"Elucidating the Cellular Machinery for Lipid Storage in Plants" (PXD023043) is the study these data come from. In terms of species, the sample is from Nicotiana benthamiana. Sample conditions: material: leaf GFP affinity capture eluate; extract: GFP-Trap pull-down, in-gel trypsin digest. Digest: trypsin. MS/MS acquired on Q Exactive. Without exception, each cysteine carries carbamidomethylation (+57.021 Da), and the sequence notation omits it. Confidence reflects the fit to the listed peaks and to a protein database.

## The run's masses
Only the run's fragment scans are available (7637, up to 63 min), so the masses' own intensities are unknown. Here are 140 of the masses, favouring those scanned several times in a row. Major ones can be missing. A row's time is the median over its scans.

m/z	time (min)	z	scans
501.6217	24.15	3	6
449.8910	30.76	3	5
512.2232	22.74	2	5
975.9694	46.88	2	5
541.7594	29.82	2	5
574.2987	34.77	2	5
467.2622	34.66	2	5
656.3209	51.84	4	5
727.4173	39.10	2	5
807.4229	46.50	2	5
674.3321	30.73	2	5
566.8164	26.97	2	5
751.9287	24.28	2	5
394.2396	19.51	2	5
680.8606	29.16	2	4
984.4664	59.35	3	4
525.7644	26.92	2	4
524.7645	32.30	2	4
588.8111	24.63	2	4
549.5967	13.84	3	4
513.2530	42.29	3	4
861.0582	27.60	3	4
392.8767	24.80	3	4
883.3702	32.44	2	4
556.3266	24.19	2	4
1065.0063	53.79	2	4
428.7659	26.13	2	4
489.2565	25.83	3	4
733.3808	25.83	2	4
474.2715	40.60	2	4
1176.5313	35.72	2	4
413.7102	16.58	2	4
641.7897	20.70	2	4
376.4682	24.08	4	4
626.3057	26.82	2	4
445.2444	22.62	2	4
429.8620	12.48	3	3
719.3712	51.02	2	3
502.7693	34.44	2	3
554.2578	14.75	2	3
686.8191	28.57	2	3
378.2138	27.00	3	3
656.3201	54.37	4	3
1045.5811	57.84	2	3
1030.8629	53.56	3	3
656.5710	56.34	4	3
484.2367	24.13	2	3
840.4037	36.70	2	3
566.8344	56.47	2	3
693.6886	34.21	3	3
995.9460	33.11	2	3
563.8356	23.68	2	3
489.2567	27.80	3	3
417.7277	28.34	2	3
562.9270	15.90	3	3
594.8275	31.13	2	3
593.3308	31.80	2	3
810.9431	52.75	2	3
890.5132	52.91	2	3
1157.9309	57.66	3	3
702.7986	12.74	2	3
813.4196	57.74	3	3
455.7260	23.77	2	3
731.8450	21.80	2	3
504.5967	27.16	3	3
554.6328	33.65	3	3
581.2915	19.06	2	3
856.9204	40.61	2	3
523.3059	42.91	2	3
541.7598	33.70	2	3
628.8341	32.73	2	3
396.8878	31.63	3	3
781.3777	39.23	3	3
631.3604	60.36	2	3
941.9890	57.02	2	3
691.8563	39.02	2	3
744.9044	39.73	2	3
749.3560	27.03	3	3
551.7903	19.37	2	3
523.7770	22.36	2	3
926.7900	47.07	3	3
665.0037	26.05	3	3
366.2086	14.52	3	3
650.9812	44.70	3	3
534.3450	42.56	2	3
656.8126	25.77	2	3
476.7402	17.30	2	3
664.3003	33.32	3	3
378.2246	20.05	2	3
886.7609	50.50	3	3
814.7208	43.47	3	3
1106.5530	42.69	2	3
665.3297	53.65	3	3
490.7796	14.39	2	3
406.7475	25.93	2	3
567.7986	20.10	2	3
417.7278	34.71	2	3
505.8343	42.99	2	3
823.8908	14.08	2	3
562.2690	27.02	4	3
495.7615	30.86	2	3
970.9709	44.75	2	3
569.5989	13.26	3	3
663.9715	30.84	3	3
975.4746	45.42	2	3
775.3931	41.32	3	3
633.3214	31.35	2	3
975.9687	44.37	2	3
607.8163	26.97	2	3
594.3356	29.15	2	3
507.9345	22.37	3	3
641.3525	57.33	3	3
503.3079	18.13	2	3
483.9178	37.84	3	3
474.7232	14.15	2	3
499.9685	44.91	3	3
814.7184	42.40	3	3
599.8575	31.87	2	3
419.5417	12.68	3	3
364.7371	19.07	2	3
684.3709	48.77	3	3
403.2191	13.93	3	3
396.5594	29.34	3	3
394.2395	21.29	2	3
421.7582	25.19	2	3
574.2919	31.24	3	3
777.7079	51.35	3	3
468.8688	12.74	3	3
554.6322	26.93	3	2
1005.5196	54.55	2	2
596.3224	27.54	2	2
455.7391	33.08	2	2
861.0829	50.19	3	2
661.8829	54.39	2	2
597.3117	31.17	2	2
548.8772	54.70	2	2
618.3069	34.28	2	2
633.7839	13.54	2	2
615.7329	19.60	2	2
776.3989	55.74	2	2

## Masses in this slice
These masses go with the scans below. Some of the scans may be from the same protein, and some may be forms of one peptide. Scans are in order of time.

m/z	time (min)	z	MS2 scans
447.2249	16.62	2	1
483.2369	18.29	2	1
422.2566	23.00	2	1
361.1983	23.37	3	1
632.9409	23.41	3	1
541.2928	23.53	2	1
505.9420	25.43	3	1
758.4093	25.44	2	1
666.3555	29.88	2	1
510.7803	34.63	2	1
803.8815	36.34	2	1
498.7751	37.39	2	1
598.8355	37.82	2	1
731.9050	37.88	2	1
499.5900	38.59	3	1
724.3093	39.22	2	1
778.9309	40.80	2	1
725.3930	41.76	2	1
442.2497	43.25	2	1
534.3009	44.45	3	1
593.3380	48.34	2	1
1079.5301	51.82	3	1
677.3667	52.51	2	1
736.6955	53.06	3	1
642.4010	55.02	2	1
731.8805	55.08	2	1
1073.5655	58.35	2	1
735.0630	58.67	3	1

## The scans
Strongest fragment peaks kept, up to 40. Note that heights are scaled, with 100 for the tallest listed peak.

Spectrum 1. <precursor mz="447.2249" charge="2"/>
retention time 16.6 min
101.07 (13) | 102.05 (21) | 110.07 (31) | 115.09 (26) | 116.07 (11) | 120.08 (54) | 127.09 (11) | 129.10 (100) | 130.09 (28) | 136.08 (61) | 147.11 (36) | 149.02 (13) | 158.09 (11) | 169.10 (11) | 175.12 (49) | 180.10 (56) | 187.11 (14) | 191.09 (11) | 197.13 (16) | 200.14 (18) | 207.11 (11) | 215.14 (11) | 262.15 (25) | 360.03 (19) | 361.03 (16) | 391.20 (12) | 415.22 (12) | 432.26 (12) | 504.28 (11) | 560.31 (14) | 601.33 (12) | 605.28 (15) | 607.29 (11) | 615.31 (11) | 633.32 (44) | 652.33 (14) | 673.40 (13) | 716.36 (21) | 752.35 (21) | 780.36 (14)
Peptide candidates: {"IM[+15.9949]EIESR": 0.99}
Assignments:
102.05	imm E
158.09	y1-NH3
175.12	y1
197.13	b2-CH4SO
262.15	y2
391.20	y3
415.22	prec-CH4SO^2
504.28	y4
615.31	y5-H2O
633.32	y5
716.36	y6-CH4SO
780.36	y6

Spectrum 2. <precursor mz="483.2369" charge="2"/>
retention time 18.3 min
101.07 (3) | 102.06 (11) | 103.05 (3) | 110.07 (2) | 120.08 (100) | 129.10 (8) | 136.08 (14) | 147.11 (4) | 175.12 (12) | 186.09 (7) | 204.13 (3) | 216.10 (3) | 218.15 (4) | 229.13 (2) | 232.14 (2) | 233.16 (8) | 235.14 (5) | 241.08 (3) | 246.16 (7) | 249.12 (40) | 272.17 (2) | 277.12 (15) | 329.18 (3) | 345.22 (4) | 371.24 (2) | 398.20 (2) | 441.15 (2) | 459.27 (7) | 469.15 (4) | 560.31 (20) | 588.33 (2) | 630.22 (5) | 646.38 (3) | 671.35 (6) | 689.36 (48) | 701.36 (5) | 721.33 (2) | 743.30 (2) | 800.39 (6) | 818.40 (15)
Peptide candidates: {"FEETNVAR": 0.99}
Assignments:
102.06	imm E
120.08	imm F
175.12	y1
216.10	internal TN
229.13	y2-NH3
246.16	y2
249.12	a2
277.12	b2
345.22	y3
459.27	y4
560.31	y5
671.35	y6-H2O
689.36	y6
800.39	y7-H2O
818.40	y7

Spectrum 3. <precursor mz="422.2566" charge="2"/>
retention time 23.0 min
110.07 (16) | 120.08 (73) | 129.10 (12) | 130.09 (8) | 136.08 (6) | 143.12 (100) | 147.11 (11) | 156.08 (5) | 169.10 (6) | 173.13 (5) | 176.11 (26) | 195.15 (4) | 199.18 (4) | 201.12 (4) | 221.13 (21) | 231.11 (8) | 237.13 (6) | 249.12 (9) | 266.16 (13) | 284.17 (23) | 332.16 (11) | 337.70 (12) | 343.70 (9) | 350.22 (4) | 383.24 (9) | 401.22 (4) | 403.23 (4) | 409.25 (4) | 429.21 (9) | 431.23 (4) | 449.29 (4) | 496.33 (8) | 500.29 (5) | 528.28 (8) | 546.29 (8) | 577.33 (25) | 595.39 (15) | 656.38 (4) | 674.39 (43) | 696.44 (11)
Peptide candidates: {"FTVLVHK": 0.99}
Assignments:
110.07	imm H
120.08	imm F
129.10	y1-H2O
130.09	y1-NH3
147.11	y1
221.13	a2
231.11	b2-H2O
249.12	b2
266.16	y2-H2O
284.17	y2
350.22	internal LVH
383.24	y3
449.29	internal VLVH
496.33	y4
595.39	y5
696.44	y6

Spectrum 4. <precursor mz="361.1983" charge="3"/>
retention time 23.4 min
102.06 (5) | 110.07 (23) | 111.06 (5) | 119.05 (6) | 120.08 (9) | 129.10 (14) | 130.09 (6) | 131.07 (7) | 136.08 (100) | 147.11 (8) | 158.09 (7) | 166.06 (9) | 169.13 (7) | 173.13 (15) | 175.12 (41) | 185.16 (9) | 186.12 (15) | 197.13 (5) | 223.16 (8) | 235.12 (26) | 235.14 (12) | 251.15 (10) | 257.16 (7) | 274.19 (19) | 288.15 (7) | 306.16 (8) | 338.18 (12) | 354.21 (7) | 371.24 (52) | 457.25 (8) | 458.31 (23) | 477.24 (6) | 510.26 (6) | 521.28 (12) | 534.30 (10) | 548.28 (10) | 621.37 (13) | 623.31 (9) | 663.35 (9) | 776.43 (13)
Peptide candidates: {"APHIEYPVR": 0.99}
Assignments:
102.06	imm E
110.07	imm H
136.08	imm Y
158.09	y1-NH3
169.13	internal PV-CO
175.12	y1
186.12	y3^2
197.13	internal PV
223.16	internal HI-CO
235.12	internal PH
251.15	internal HI
257.16	y2-NH3
274.19	y2
288.15	b3-H2O
306.16	b3
354.21	y3-NH3
371.24	y3
457.25	y7^2
477.24	internal PHIE
534.30	y4
548.28	b5
663.35	y5
776.43	y6

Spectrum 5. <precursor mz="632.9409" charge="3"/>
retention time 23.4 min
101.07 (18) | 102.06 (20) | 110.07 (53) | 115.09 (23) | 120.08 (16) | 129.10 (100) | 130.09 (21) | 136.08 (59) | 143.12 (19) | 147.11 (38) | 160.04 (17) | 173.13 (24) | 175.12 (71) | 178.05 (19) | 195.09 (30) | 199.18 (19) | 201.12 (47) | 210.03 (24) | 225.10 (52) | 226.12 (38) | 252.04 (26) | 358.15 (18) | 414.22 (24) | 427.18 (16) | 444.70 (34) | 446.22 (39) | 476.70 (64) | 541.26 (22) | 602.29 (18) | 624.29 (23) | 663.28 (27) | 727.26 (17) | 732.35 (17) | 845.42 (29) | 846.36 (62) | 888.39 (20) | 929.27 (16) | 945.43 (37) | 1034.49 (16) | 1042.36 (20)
Peptide candidates: {"SLYHTEDVPQEM[+15.9949]M[+15.9949]ER": 0.90}
Assignments:
101.07	imm Q
102.06	imm E
110.07	imm H
136.08	imm Y
173.13	a2
175.12	y1
201.12	b2
414.22	internal LYH
444.70	y7-CH4SO^2
476.70	y7^2
602.29	b5
663.28	y5-CH4SO
846.36	b7
888.39	y7-CH4SO
945.43	b8

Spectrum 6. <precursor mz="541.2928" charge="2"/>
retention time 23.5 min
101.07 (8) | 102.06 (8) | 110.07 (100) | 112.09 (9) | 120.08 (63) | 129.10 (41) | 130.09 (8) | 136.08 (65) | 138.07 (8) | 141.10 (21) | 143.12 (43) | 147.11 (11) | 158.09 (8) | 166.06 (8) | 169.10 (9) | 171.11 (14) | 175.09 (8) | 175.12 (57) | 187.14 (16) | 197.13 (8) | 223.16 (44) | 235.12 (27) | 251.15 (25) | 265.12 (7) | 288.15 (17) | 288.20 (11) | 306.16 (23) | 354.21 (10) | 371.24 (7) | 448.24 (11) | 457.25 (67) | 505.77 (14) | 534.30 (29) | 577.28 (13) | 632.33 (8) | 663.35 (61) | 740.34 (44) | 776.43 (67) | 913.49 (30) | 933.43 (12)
The same neutral mass as scan 4, at another charge and at about the same time. Shared peaks include scan 4's b3, y1, y3, y4, y5, y6 and y7^2.
Peptide candidates: {"APHIEYPVR": 0.99}
Assignments:
102.06	imm E
110.07	imm H
112.09	imm R-NH3
136.08	imm Y
141.10	a2
158.09	y1-NH3
169.10	b2
175.12	y1
197.13	internal PV
223.16	internal HI-CO
235.12	internal PH
251.15	internal HI
288.15	b3-H2O
306.16	b3
354.21	y3-NH3
371.24	y3
457.25	y7^2
505.77	y8^2
534.30	y4
663.35	y5
776.43	y6
913.49	y7

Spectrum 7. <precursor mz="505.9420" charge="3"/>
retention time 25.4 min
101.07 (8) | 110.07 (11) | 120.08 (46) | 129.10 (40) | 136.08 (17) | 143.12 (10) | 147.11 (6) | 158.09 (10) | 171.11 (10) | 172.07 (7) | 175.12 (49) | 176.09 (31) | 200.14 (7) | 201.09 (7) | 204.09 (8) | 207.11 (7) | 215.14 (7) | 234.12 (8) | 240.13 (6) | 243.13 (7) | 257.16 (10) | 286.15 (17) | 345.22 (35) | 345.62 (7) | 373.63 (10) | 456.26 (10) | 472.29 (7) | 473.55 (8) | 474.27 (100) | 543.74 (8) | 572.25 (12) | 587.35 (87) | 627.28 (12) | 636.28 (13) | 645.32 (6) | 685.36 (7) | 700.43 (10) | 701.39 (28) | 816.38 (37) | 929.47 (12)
Peptide candidates: {"TKGEAGTGNIIEAVR": 0.90}
Assignments:
143.12	internal AV-CO
158.09	y1-NH3
171.11	internal AV
172.07	internal GN
175.12	y1
201.09	internal EA
215.14	internal IE-CO
243.13	internal IE
257.16	y2-NH3
345.22	y3
456.26	y4-H2O
474.27	y4
587.35	y5
645.32	b7
700.43	y6
816.38	b9
929.47	b10

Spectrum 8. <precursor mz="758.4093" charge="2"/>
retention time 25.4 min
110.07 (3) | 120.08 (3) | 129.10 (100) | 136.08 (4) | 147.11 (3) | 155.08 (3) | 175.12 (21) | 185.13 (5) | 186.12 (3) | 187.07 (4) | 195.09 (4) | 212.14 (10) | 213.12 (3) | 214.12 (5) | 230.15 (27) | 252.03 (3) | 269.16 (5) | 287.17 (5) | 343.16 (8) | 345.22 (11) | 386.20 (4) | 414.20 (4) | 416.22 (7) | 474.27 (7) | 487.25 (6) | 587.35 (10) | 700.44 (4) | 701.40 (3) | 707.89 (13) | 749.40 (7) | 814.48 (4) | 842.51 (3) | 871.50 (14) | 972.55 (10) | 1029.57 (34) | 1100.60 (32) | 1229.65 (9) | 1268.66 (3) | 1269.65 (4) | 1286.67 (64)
The same neutral mass as scan 7, at another charge and at about the same time. Shared peaks include scan 7's y1, y3, y4, y5 and y6.
Peptide candidates: {"TKGEAGTGNIIEAVR": 0.99}
Assignments:
175.12	y1
186.12	internal KG
187.07	internal GE
212.14	b2-H2O
213.12	b2-NH3
230.15	b2
269.16	b3-H2O
287.17	b3
343.16	b8-NH3^2
345.22	y3
386.20	internal KGEA
416.22	b4
474.27	y4
487.25	b5
587.35	y5
700.44	y6
707.89	y14^2
749.40	prec-H2O^2
814.48	y7
871.50	y8
972.55	y9
1029.57	y10
1100.60	y11
1229.65	y12
1268.66	y13-H2O
1269.65	y13-H2O iso1
1286.67	y13

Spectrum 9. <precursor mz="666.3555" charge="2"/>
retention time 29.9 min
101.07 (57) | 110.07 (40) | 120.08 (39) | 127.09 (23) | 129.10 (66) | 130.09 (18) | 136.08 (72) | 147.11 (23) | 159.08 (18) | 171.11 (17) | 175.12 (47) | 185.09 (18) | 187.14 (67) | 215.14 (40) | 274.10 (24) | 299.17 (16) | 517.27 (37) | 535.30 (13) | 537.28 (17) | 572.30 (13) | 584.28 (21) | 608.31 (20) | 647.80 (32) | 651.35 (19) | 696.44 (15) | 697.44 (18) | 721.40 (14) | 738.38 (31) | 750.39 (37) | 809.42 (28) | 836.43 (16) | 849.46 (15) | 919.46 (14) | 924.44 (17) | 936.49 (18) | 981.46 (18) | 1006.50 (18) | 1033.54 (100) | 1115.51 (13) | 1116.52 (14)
Peptide candidates: {"IGQPSVSQGFVGR": 0.99}
Assignments:
101.07	imm Q
120.08	imm F
171.11	b2
175.12	y1
299.17	b3
517.27	y10^2
535.30	y5
572.30	y11-H2O^2
651.35	b7-H2O
750.39	y7
836.43	b9-H2O
849.46	y8
919.46	y9-NH3
936.49	y9
1033.54	y10

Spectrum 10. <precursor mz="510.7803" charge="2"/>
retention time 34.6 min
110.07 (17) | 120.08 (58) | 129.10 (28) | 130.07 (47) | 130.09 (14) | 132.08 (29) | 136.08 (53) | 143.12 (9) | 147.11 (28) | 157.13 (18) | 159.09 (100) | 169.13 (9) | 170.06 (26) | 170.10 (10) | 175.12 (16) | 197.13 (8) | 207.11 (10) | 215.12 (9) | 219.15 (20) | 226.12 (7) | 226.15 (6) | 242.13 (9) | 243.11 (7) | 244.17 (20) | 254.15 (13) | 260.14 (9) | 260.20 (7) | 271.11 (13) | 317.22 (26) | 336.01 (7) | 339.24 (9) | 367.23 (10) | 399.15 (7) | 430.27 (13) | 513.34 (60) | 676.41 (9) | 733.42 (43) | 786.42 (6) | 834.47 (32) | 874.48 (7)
Peptide candidates: {"WTGYPVGIK": 0.99}
Assignments:
129.10	y1-H2O
130.09	y1-NH3
136.08	imm Y
147.11	y1
159.09	imm W
169.13	internal PV-CO
197.13	internal PV
254.15	internal PVG
260.14	a2
260.20	y2
317.22	y3
367.23	internal PVGI
513.34	y5
676.41	y6
733.42	y7
834.47	y8

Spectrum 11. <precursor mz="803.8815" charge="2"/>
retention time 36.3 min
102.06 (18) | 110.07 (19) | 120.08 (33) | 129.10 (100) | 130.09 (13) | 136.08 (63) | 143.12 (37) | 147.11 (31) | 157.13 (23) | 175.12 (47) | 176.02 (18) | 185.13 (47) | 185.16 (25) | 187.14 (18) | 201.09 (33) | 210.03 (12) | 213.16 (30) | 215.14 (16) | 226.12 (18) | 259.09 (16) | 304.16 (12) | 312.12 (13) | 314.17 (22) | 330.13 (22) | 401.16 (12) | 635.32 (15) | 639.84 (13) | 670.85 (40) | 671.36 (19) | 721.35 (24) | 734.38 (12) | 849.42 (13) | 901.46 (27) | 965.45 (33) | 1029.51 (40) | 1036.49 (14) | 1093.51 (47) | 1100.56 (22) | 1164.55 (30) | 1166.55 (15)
Peptide candidates: {"IAEEAGACAVM[+15.9949]ALER": 0.99}
Assignments:
102.06	imm E
157.13	a2
175.12	y1
185.13	b2
304.16	y2
312.12	internal AEE-H2O
314.17	b3
330.13	internal AEE
401.16	internal AEEA
635.32	y5
734.38	y6
901.46	y8-CH4SO
965.45	y8
1029.51	y10-CH4SO
1036.49	y9
1093.51	y10
1100.56	y11-CH4SO
1164.55	y11

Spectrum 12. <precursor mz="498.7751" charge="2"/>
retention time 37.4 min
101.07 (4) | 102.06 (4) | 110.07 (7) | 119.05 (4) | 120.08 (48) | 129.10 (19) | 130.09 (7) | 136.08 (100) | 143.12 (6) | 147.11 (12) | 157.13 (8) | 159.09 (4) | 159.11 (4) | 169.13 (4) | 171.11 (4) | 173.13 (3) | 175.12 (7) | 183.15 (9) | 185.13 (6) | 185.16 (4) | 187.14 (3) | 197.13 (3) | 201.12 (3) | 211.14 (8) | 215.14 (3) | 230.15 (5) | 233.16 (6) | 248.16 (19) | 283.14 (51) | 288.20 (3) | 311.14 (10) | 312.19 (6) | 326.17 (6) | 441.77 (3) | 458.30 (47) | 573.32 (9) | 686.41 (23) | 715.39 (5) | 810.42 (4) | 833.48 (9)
Peptide candidates: {"YFIDPITK": 0.99}
Assignments:
120.08	imm F
129.10	y1-H2O
130.09	y1-NH3
136.08	imm Y
147.11	y1
183.15	internal PI-CO
187.14	internal IT-CO
197.13	internal IT-H2O
211.14	internal PI
215.14	internal IT
230.15	y2-H2O
248.16	y2
283.14	a2
311.14	b2
312.19	internal PIT
326.17	internal IDP
458.30	y4
573.32	y5
686.41	y6
833.48	y7

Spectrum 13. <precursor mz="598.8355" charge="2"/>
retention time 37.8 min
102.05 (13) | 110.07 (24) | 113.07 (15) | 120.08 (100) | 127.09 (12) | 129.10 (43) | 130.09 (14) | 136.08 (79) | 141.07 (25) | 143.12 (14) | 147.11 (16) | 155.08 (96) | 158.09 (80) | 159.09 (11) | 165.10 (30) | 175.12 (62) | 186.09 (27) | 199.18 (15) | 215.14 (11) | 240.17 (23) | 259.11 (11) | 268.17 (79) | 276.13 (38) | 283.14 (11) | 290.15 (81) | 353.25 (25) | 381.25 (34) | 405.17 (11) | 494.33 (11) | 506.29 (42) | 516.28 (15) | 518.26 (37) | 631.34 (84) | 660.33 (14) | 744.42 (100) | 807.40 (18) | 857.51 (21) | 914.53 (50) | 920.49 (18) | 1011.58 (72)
Peptide candidates: {"NAPGIIIIDDR": 0.99}
Assignments:
127.09	internal PG-CO
155.08	internal PG
158.09	a2
175.12	y1
186.09	b2
268.17	internal PGI
283.14	b3
290.15	y2
381.25	internal PGII
405.17	y3
494.33	internal PGIII
506.29	y9^2
518.26	y4
631.34	y5
744.42	y6
857.51	y7
914.53	y8
1011.58	y9

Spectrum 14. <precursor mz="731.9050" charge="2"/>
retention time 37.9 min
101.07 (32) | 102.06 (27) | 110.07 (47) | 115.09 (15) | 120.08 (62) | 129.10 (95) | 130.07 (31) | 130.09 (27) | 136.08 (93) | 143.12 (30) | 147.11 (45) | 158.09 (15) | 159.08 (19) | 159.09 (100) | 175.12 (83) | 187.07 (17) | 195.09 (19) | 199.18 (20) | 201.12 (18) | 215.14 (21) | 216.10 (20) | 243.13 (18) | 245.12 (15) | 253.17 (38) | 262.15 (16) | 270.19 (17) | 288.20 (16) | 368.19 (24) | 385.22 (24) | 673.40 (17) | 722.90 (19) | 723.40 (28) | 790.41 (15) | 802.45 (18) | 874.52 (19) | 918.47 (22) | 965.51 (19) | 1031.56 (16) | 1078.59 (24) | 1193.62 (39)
Peptide candidates: {"IRDLYEQIVASR": 0.99}
Assignments:
101.07	imm Q
102.06	imm E
136.08	imm Y
158.09	y1-NH3
159.08	internal AS
175.12	y1
245.12	y2-NH3
253.17	b2-NH3
262.15	y2
270.19	b2
368.19	b3-NH3
385.22	b3
673.40	y6
722.90	prec-H2O^2
723.40	prec-NH3^2
790.41	b6
802.45	y7
918.47	b7
965.51	y8
1031.56	b8
1078.59	y9
1193.62	y10

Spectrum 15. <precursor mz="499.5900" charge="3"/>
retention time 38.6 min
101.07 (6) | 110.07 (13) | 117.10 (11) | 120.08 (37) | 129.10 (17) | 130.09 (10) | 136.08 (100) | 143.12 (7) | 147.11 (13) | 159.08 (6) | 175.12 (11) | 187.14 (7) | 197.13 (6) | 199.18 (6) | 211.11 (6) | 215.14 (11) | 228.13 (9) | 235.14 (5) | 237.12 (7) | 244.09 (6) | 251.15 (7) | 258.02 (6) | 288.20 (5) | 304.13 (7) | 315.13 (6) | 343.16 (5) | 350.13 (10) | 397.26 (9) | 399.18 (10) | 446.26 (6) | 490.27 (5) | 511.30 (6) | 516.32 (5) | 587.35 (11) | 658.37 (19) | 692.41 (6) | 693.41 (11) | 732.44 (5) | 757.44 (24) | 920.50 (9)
Peptide candidates: {"VQDAYYVFNHLK": 0.99}
Assignments:
101.07	imm Q
110.07	imm H
120.08	imm F
129.10	y1-H2O
130.09	y1-NH3
136.08	imm Y
147.11	y1
211.11	b2-NH3
228.13	b2
244.09	internal QD
251.15	internal HL
315.13	internal QDA
343.16	b3
350.13	internal DAY
397.26	y3
399.18	internal FNH
511.30	y4
658.37	y5
757.44	y6
920.50	y7

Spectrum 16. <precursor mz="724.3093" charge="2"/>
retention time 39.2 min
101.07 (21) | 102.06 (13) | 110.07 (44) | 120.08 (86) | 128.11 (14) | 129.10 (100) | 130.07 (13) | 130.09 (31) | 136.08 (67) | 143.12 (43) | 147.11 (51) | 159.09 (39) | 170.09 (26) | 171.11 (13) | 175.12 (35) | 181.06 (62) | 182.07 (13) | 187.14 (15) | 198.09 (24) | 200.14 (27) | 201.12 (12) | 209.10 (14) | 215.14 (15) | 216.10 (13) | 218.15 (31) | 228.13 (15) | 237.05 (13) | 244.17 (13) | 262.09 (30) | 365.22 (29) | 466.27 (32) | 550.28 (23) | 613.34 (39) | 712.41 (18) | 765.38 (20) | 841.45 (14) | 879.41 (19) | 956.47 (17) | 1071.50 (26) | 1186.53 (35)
Peptide candidates: {"NM[+15.9949]DDDEVFTFAK": 0.99}
Assignments:
102.06	imm E
120.08	imm F
129.10	y1-H2O
130.09	y1-NH3
147.11	y1
198.09	b2-CH4SO
200.14	y2-H2O
201.12	y2-NH3
218.15	y2
262.09	b2
365.22	y3
466.27	y4
613.34	y5
712.41	y6
841.45	y7
956.47	y8
1071.50	y9
1186.53	y10

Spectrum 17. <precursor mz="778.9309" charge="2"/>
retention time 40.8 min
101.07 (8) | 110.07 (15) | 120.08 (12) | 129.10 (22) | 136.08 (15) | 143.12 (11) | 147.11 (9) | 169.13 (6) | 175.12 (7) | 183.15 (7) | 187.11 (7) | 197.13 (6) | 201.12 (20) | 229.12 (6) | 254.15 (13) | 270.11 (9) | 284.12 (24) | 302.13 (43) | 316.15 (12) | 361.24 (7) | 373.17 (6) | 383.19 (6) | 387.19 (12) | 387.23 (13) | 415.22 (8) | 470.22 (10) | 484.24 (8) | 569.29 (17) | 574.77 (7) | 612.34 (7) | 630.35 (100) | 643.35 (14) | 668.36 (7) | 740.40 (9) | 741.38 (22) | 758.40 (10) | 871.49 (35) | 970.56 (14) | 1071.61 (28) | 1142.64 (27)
Peptide candidates: {"VSDIATVLQPGDTLK": 0.99}
Assignments:
101.07	imm Q
129.10	y1-H2O
147.11	y1
187.11	b2
201.12	internal TV
229.12	internal DI
270.11	internal PGD
284.12	b3-H2O
302.13	b3
316.15	internal SDI
361.24	y3
387.19	internal SDIA
387.23	a4
415.22	b4
484.24	internal PGDTL
569.29	b6-H2O
612.34	y6-H2O
630.35	y6
668.36	b7-H2O
740.40	y7-H2O
741.38	y7-NH3
758.40	y7
871.49	y8
970.56	y9
1071.61	y10
1142.64	y11

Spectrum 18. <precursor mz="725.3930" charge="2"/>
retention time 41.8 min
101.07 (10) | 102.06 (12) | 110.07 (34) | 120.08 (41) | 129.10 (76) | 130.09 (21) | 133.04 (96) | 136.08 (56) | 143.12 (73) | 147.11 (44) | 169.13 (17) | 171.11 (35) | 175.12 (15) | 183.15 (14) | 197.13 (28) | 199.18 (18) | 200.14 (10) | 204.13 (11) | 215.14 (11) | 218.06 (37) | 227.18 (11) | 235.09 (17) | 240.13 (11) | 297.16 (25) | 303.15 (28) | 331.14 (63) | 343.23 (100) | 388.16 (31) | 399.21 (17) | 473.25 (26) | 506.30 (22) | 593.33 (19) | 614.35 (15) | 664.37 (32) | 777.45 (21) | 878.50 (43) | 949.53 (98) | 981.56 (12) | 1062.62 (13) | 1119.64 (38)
Peptide candidates: {"GLCGIATIASYPVK": 0.99}
Assignments:
129.10	y1-H2O
130.09	y1-NH3
133.04	imm C(cam)
136.08	imm Y
143.12	a2
147.11	y1
169.13	internal PV-CO
171.11	b2
197.13	internal PV
215.14	internal TI
218.06	internal CG
303.15	a3
331.14	b3
343.23	y3
388.16	b4
506.30	y4
593.33	y5
664.37	y6
777.45	y7
878.50	y8
949.53	y9
1062.62	y10
1119.64	y11

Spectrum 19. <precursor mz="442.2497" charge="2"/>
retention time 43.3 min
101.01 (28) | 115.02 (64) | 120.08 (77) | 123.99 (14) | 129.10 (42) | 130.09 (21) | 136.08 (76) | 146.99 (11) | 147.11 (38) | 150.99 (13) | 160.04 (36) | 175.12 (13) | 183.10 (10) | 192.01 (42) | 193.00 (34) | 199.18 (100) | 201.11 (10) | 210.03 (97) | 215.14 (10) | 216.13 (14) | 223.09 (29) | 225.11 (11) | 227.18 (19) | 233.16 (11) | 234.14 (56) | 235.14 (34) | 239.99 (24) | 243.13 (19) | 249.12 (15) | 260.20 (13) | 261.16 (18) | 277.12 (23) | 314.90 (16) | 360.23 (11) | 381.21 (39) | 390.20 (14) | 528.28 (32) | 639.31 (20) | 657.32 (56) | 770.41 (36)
Peptide candidates: {"LLEFFSK": 0.98}
Assignments:
120.08	imm F
129.10	y1-H2O
130.09	y1-NH3
147.11	y1
199.18	a2
215.14	internal LE-CO
216.13	y2-H2O
227.18	b2
234.14	y2
243.13	internal LE
249.12	internal EF-CO
277.12	internal EF
381.21	y3
390.20	internal LEF
528.28	y4
639.31	y5-H2O
657.32	y5
770.41	y6

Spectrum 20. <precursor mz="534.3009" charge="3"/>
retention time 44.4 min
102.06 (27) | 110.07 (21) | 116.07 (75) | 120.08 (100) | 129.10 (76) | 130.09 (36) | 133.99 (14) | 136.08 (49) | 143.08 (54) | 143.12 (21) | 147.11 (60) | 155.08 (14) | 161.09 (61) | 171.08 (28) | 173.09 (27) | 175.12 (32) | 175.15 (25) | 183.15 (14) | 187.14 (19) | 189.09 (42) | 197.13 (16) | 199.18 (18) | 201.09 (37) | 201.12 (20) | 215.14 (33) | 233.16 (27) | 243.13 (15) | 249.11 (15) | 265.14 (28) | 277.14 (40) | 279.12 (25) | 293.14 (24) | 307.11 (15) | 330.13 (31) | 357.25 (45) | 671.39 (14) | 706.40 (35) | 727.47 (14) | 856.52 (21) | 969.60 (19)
Peptide candidates: {"STAEELLEKELPLK via the M+1 peak": 0.90}
Assignments:
102.06	imm E
129.10	y1-H2O
130.09	y1-NH3
147.11	y1
161.09	a2
171.08	b2-H2O
189.09	b2
330.13	internal AEE
357.25	y3
706.40	y12^2
727.47	y6
856.52	y7
969.60	y8

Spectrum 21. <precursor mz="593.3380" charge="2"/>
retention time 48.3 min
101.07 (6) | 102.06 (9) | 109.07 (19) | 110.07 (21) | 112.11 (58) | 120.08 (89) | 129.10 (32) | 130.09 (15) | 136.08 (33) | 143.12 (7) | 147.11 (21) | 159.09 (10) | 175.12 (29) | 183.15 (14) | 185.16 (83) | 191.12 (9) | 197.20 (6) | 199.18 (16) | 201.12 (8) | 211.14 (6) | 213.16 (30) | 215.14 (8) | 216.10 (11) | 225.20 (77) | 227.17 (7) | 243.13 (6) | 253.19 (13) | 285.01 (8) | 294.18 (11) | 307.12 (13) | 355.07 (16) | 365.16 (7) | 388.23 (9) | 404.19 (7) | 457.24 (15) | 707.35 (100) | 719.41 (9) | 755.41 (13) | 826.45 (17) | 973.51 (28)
Peptide candidates: {"LVFANALYFK": 0.99}
Assignments:
120.08	imm F
129.10	y1-H2O
130.09	y1-NH3
136.08	imm Y
147.11	y1
185.16	a2
213.16	b2
294.18	y2
404.19	internal FANA
457.24	y3
755.41	y6
826.45	y7
973.51	y8

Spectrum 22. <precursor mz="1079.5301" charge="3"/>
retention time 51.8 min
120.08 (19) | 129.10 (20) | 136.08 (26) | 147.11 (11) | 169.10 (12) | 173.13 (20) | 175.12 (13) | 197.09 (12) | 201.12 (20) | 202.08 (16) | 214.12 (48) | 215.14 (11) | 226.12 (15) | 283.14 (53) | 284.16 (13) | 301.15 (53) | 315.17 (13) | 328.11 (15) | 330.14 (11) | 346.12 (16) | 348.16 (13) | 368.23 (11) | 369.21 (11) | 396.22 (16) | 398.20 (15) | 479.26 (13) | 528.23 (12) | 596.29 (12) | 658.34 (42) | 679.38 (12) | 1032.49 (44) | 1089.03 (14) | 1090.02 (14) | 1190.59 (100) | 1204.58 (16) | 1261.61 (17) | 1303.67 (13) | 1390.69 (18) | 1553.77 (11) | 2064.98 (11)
Peptide candidates: {"VNSLTSIDTELPYSYYSLPFCKPEEGVK": 0.90}
Assignments:
120.08	imm F
129.10	y1-H2O
136.08	imm Y
147.11	y1
173.13	internal SL-CO
197.09	b2-NH3
201.12	internal SL
202.08	internal NS
214.12	b2
215.14	internal LT
283.14	b3-H2O
301.15	b3
315.17	internal NSL
328.11	internal DTE-H2O
330.14	internal PYS-H2O
346.12	internal DTE
348.16	internal PYS
396.22	b4-H2O
658.34	y6
1032.49	y17^2
1089.03	y18^2
1190.59	y10
1303.67	y11
1390.69	y12
1553.77	y13

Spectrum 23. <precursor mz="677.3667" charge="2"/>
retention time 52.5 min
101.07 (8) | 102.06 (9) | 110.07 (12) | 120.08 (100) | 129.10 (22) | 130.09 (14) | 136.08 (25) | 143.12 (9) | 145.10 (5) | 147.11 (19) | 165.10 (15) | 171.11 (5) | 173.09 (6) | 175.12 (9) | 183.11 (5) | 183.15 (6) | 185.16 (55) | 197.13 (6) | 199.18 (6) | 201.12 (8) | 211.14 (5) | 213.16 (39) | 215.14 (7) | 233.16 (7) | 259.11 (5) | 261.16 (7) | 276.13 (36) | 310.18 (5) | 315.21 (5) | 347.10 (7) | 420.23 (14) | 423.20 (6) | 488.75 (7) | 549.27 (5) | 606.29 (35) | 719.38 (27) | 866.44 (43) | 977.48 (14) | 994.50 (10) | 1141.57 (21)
Peptide candidates: {"VLFQFLGECLK": 0.99}
Assignments:
101.07	imm Q
102.06	imm E
120.08	imm F
129.10	y1-H2O
130.09	y1-NH3
143.12	internal LG-CO
147.11	y1
171.11	internal LG
185.16	a2
213.16	b2
233.16	internal LF-CO
261.16	internal LF
276.13	internal FQ
347.10	internal GEC
420.23	y3
423.20	internal FQF
488.75	y8-H2O^2
549.27	y4
606.29	y5
719.38	y6
866.44	y7
977.48	y8-NH3
994.50	y8
1141.57	y9

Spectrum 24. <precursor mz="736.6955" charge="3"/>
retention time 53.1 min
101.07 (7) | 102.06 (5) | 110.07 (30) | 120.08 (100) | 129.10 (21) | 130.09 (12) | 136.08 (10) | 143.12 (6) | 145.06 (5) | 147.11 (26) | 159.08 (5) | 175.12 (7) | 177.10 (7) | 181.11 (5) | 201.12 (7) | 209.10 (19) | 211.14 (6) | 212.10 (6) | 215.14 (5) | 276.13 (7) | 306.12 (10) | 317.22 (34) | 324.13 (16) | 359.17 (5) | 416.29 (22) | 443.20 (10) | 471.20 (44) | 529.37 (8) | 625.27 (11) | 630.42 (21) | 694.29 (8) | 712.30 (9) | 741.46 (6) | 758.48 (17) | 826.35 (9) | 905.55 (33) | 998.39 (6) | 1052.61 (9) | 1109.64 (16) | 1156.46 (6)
Peptide candidates: {"HADFPGSNN[+0.9840]GTGFFQTIVGLK": 0.95}
Assignments:
101.07	imm Q
110.07	imm H
120.08	imm F
129.10	y1-H2O
130.09	y1-NH3
145.06	internal GS
147.11	y1
159.08	internal GT
181.11	a2
209.10	b2
215.14	internal TI
276.13	internal FQ
306.12	b3-H2O
317.22	y3
324.13	b3
416.29	y4
443.20	a4
471.20	b4
529.37	y5
625.27	b6
630.42	y6
694.29	b7-H2O
712.30	b7
741.46	y7-NH3
758.48	y7
826.35	b8
905.55	y8
998.39	b10
1052.61	y9
1109.64	y10
1156.46	b12

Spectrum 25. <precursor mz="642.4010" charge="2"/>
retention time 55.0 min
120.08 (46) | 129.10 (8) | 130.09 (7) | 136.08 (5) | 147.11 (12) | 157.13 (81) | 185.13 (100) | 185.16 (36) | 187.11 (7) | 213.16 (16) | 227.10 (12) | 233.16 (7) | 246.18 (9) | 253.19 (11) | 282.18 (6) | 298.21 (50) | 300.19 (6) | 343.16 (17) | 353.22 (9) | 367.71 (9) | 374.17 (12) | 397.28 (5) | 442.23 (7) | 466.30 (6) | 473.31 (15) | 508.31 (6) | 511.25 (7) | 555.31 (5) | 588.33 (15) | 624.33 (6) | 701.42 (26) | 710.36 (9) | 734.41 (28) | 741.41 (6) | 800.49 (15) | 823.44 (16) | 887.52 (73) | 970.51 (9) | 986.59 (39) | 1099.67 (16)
Peptide candidates: {"AIIVSVIDNLVK": 0.99}
Assignments:
129.10	y1-H2O
130.09	y1-NH3
147.11	y1
157.13	a2
185.13	b2
185.16	internal IV-CO
187.11	internal VS
213.16	internal IV
246.18	y2
282.18	internal IVS-H2O
298.21	b3
300.19	internal IVS
343.16	internal IDN
397.28	b4
442.23	internal VIDN
466.30	b5-H2O
473.31	y4
588.33	y5
701.42	y6
800.49	y7
887.52	y8
986.59	y9
1099.67	y10

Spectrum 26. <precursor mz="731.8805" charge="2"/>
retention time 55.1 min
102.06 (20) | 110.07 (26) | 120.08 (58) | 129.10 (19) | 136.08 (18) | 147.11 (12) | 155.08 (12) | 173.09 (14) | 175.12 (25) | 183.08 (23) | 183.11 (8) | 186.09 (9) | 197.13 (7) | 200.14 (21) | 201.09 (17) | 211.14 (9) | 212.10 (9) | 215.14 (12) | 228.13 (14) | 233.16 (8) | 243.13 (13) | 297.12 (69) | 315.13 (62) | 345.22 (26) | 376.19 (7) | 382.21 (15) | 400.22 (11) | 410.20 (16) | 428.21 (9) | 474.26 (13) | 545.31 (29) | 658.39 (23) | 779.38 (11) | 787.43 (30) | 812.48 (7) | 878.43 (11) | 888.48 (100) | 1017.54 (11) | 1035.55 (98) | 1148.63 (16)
Peptide candidates: {"EANLFTEIAEGIR": 0.99}
Assignments:
102.06	a1
120.08	imm F
173.09	a2
175.12	y1
183.08	b2-H2O
186.09	internal AN
200.14	internal NL-CO
201.09	b2
215.14	internal EI-CO
228.13	internal NL
243.13	internal EI
297.12	b3-H2O
315.13	b3
345.22	y3
400.22	a4
410.20	b4-H2O
428.21	b4
474.26	y4
545.31	y5
658.39	y6
787.43	y7
888.48	y8
1017.54	y9-H2O
1035.55	y9
1148.63	y10

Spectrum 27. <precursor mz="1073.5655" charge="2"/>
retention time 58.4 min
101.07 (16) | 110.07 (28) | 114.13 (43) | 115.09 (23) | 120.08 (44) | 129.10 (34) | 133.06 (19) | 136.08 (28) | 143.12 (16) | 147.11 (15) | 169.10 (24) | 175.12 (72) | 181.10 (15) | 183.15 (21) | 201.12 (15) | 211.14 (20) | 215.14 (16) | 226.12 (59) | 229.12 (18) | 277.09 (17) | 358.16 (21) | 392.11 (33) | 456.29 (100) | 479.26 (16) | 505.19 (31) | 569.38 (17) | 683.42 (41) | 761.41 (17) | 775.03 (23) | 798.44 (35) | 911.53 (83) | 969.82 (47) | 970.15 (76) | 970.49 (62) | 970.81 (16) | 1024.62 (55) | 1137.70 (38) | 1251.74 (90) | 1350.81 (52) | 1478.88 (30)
Peptide candidates: {"IDEM[+15.9949]YQVNLILDNLPAIR": 0.99}
Assignments:
101.07	imm Q
136.08	imm Y
169.10	internal PA
175.12	y1
183.15	internal LP-CO
201.12	a2
211.14	internal LP
229.12	b2
277.09	internal EM[+15.9949]
358.16	b3
392.11	internal DEM[+15.9949]
456.29	y4
505.19	b4
569.38	y5
683.42	y6
798.44	y7
911.53	y8
1024.62	y9
1137.70	y10
1251.74	y11
1350.81	y12

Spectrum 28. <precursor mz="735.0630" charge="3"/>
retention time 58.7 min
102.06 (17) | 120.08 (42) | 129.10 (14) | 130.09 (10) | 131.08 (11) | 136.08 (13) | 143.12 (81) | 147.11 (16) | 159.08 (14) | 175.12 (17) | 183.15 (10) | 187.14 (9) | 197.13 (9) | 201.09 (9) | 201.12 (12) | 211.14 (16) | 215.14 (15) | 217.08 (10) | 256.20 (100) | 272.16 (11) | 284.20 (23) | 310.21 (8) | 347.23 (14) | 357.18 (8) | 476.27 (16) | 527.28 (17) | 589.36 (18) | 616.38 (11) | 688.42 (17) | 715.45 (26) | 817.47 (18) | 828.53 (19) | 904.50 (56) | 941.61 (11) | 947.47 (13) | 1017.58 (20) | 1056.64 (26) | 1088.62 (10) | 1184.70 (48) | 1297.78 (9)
Peptide candidates: {"SALTTQLAEEAAISEVIETVK": 0.99}
Assignments:
102.06	imm E
129.10	y1-H2O
130.09	y1-NH3
131.08	a2
147.11	y1
159.08	b2
272.16	b3
347.23	y3
476.27	y4
589.36	y5
688.42	y6
817.47	y7
904.50	y8
1017.58	y9
1088.62	y10

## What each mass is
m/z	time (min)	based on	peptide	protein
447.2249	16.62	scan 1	IM[+15.9949]EIESR	magnesium chelatase (A0A1U7Y2M3)
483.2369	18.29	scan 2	FEETNVAR	Transmembrane 9 superfamily member (A0A1U7W6T4)
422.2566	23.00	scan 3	FTVLVHK	Transmembrane 9 superfamily member (A0A1U7W6T4)
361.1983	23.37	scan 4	APHIEYPVR	Transmembrane 9 superfamily member (A0A1U7W6T4)
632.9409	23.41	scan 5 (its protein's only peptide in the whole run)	SLYHTEDVPQEM[+15.9949]M[+15.9949]ER	Eukaryotic translation initiation factor 3 subunit E (A0A1U7WZQ2) (rests on one peptide)
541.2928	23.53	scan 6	APHIEYPVR	Transmembrane 9 superfamily member (A0A1U7W6T4)
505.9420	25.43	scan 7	TKGEAGTGNIIEAVR	pyridoxal 5'-phosphate synthase (glutamine hydrolyzing) (A0A1U7YLK6)
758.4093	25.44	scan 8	TKGEAGTGNIIEAVR	pyridoxal 5'-phosphate synthase (glutamine hydrolyzing) (A0A1U7YLK6)
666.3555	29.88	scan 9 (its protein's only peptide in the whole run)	IGQPSVSQGFVGR	Uncharacterized protein LOC104213506 (A0A1U7VHK1) (rests on one peptide)
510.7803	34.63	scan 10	WTGYPVGIK	Transmembrane 9 superfamily member (A0A1U7W6T4)
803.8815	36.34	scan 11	IAEEAGACAVM[+15.9949]ALER	pyridoxal 5'-phosphate synthase (glutamine hydrolyzing) (A0A1U7YLK6)
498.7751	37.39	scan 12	YFIDPITK	magnesium chelatase (A0A1U7Y2M3)
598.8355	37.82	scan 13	NAPGIIIIDDR	aspartate-semialdehyde dehydrogenase (A0A1U7WVV9)
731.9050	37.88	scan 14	IRDLYEQIVASR	Phosphoribulokinase (A0A1U7XQM8)
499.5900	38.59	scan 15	VQDAYYVFNHLK	a variant or close relative of Transmembrane 9 superfamily member (A0A1U7W6T4)
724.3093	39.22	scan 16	NM[+15.9949]DDDEVFTFAK	pyridoxal 5'-phosphate synthase (glutamine hydrolyzing) (A0A1U7YLK6)
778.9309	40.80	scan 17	VSDIATVLQPGDTLK	Small ribosomal subunit protein bS1c (A0A1U7YJQ4)
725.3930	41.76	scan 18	GLCGIATIASYPVK	Actinidain (A0A1U7W4Z0)
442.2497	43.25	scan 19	LLEFFSK	UBP1-associated protein 2B-like (A0A1U7W8Y9)
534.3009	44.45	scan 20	STAEELLEKELPLK via the M+1 peak	Small ribosomal subunit protein bS1c (A0A1U7YJQ4)
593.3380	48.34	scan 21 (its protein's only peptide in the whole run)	LVFANALYFK	Serpin-ZX (A0A1U7WR73) (rests on one peptide)
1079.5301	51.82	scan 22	VNSLTSIDTELPYSYYSLPFCKPEEGVK	Transmembrane 9 superfamily member (A0A1U7W6T4)
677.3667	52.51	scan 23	VLFQFLGECLK	magnesium chelatase (A0A1U7Y2M3)
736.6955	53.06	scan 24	HADFPGSNN[+0.9840]GTGFFQTIVGLK	Phosphoribulokinase (A0A1U7XQM8)
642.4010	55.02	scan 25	AIIVSVIDNLVK	Probable N-acetyl-gamma-glutamyl-phosphate reductase, chloroplastic (A0A1U7X1B3)
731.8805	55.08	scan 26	EANLFTEIAEGIR	Probable N-acetyl-gamma-glutamyl-phosphate reductase, chloroplastic (A0A1U7X1B3)
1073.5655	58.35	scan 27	IDEM[+15.9949]YQVNLILDNLPAIR	Transmembrane 9 superfamily member (A0A1U7W6T4)
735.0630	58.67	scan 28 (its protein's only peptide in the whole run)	SALTTQLAEEAAISEVIETVK	Basic leucine zipper and W2 domain-containing protein 2-like (A0A1U7UMX2) (rests on one peptide)

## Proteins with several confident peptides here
- Scans 1, 12 and 23: 3 peptides of magnesium chelatase (LOC104240347, A0A1U7Y2M3, Nicotiana sylvestris). These scans cover residues 373-380, 801-807 and 938-948 of its 1382 residues.
- Scans 2, 3, 4, 6, 10, 15, 22 and 27: 7 peptides of Transmembrane 9 superfamily member (LOC104225595, A0A1U7W6T4, Nicotiana sylvestris) or of its close relatives.
- Scans 7, 8, 11 and 16: 3 peptides of pyridoxal 5'-phosphate synthase (glutamine hydrolyzing) (LOC104246086, A0A1U7YLK6, Nicotiana sylvestris). These scans cover residues 50-64, 165-179 and 193-204 of its 309 residues.
- Scans 14 and 24: 2 peptides of Phosphoribulokinase (LOC104236540, A0A1U7XQM8, Nicotiana sylvestris). These scans cover residues 365-397 of its 407 residues.
- Scans 17 and 20: 2 peptides of Small ribosomal subunit protein bS1c (LOC104248747, A0A1U7YJQ4, Nicotiana sylvestris). These scans cover residues 225-238 and 303-317 of its 417 residues.
- Scans 25 and 26: 2 peptides of Probable N-acetyl-gamma-glutamyl-phosphate reductase, chloroplastic (LOC104234135, A0A1U7X1B3, Nicotiana sylvestris). These scans cover residues 249-261 and 365-376 of its 405 residues.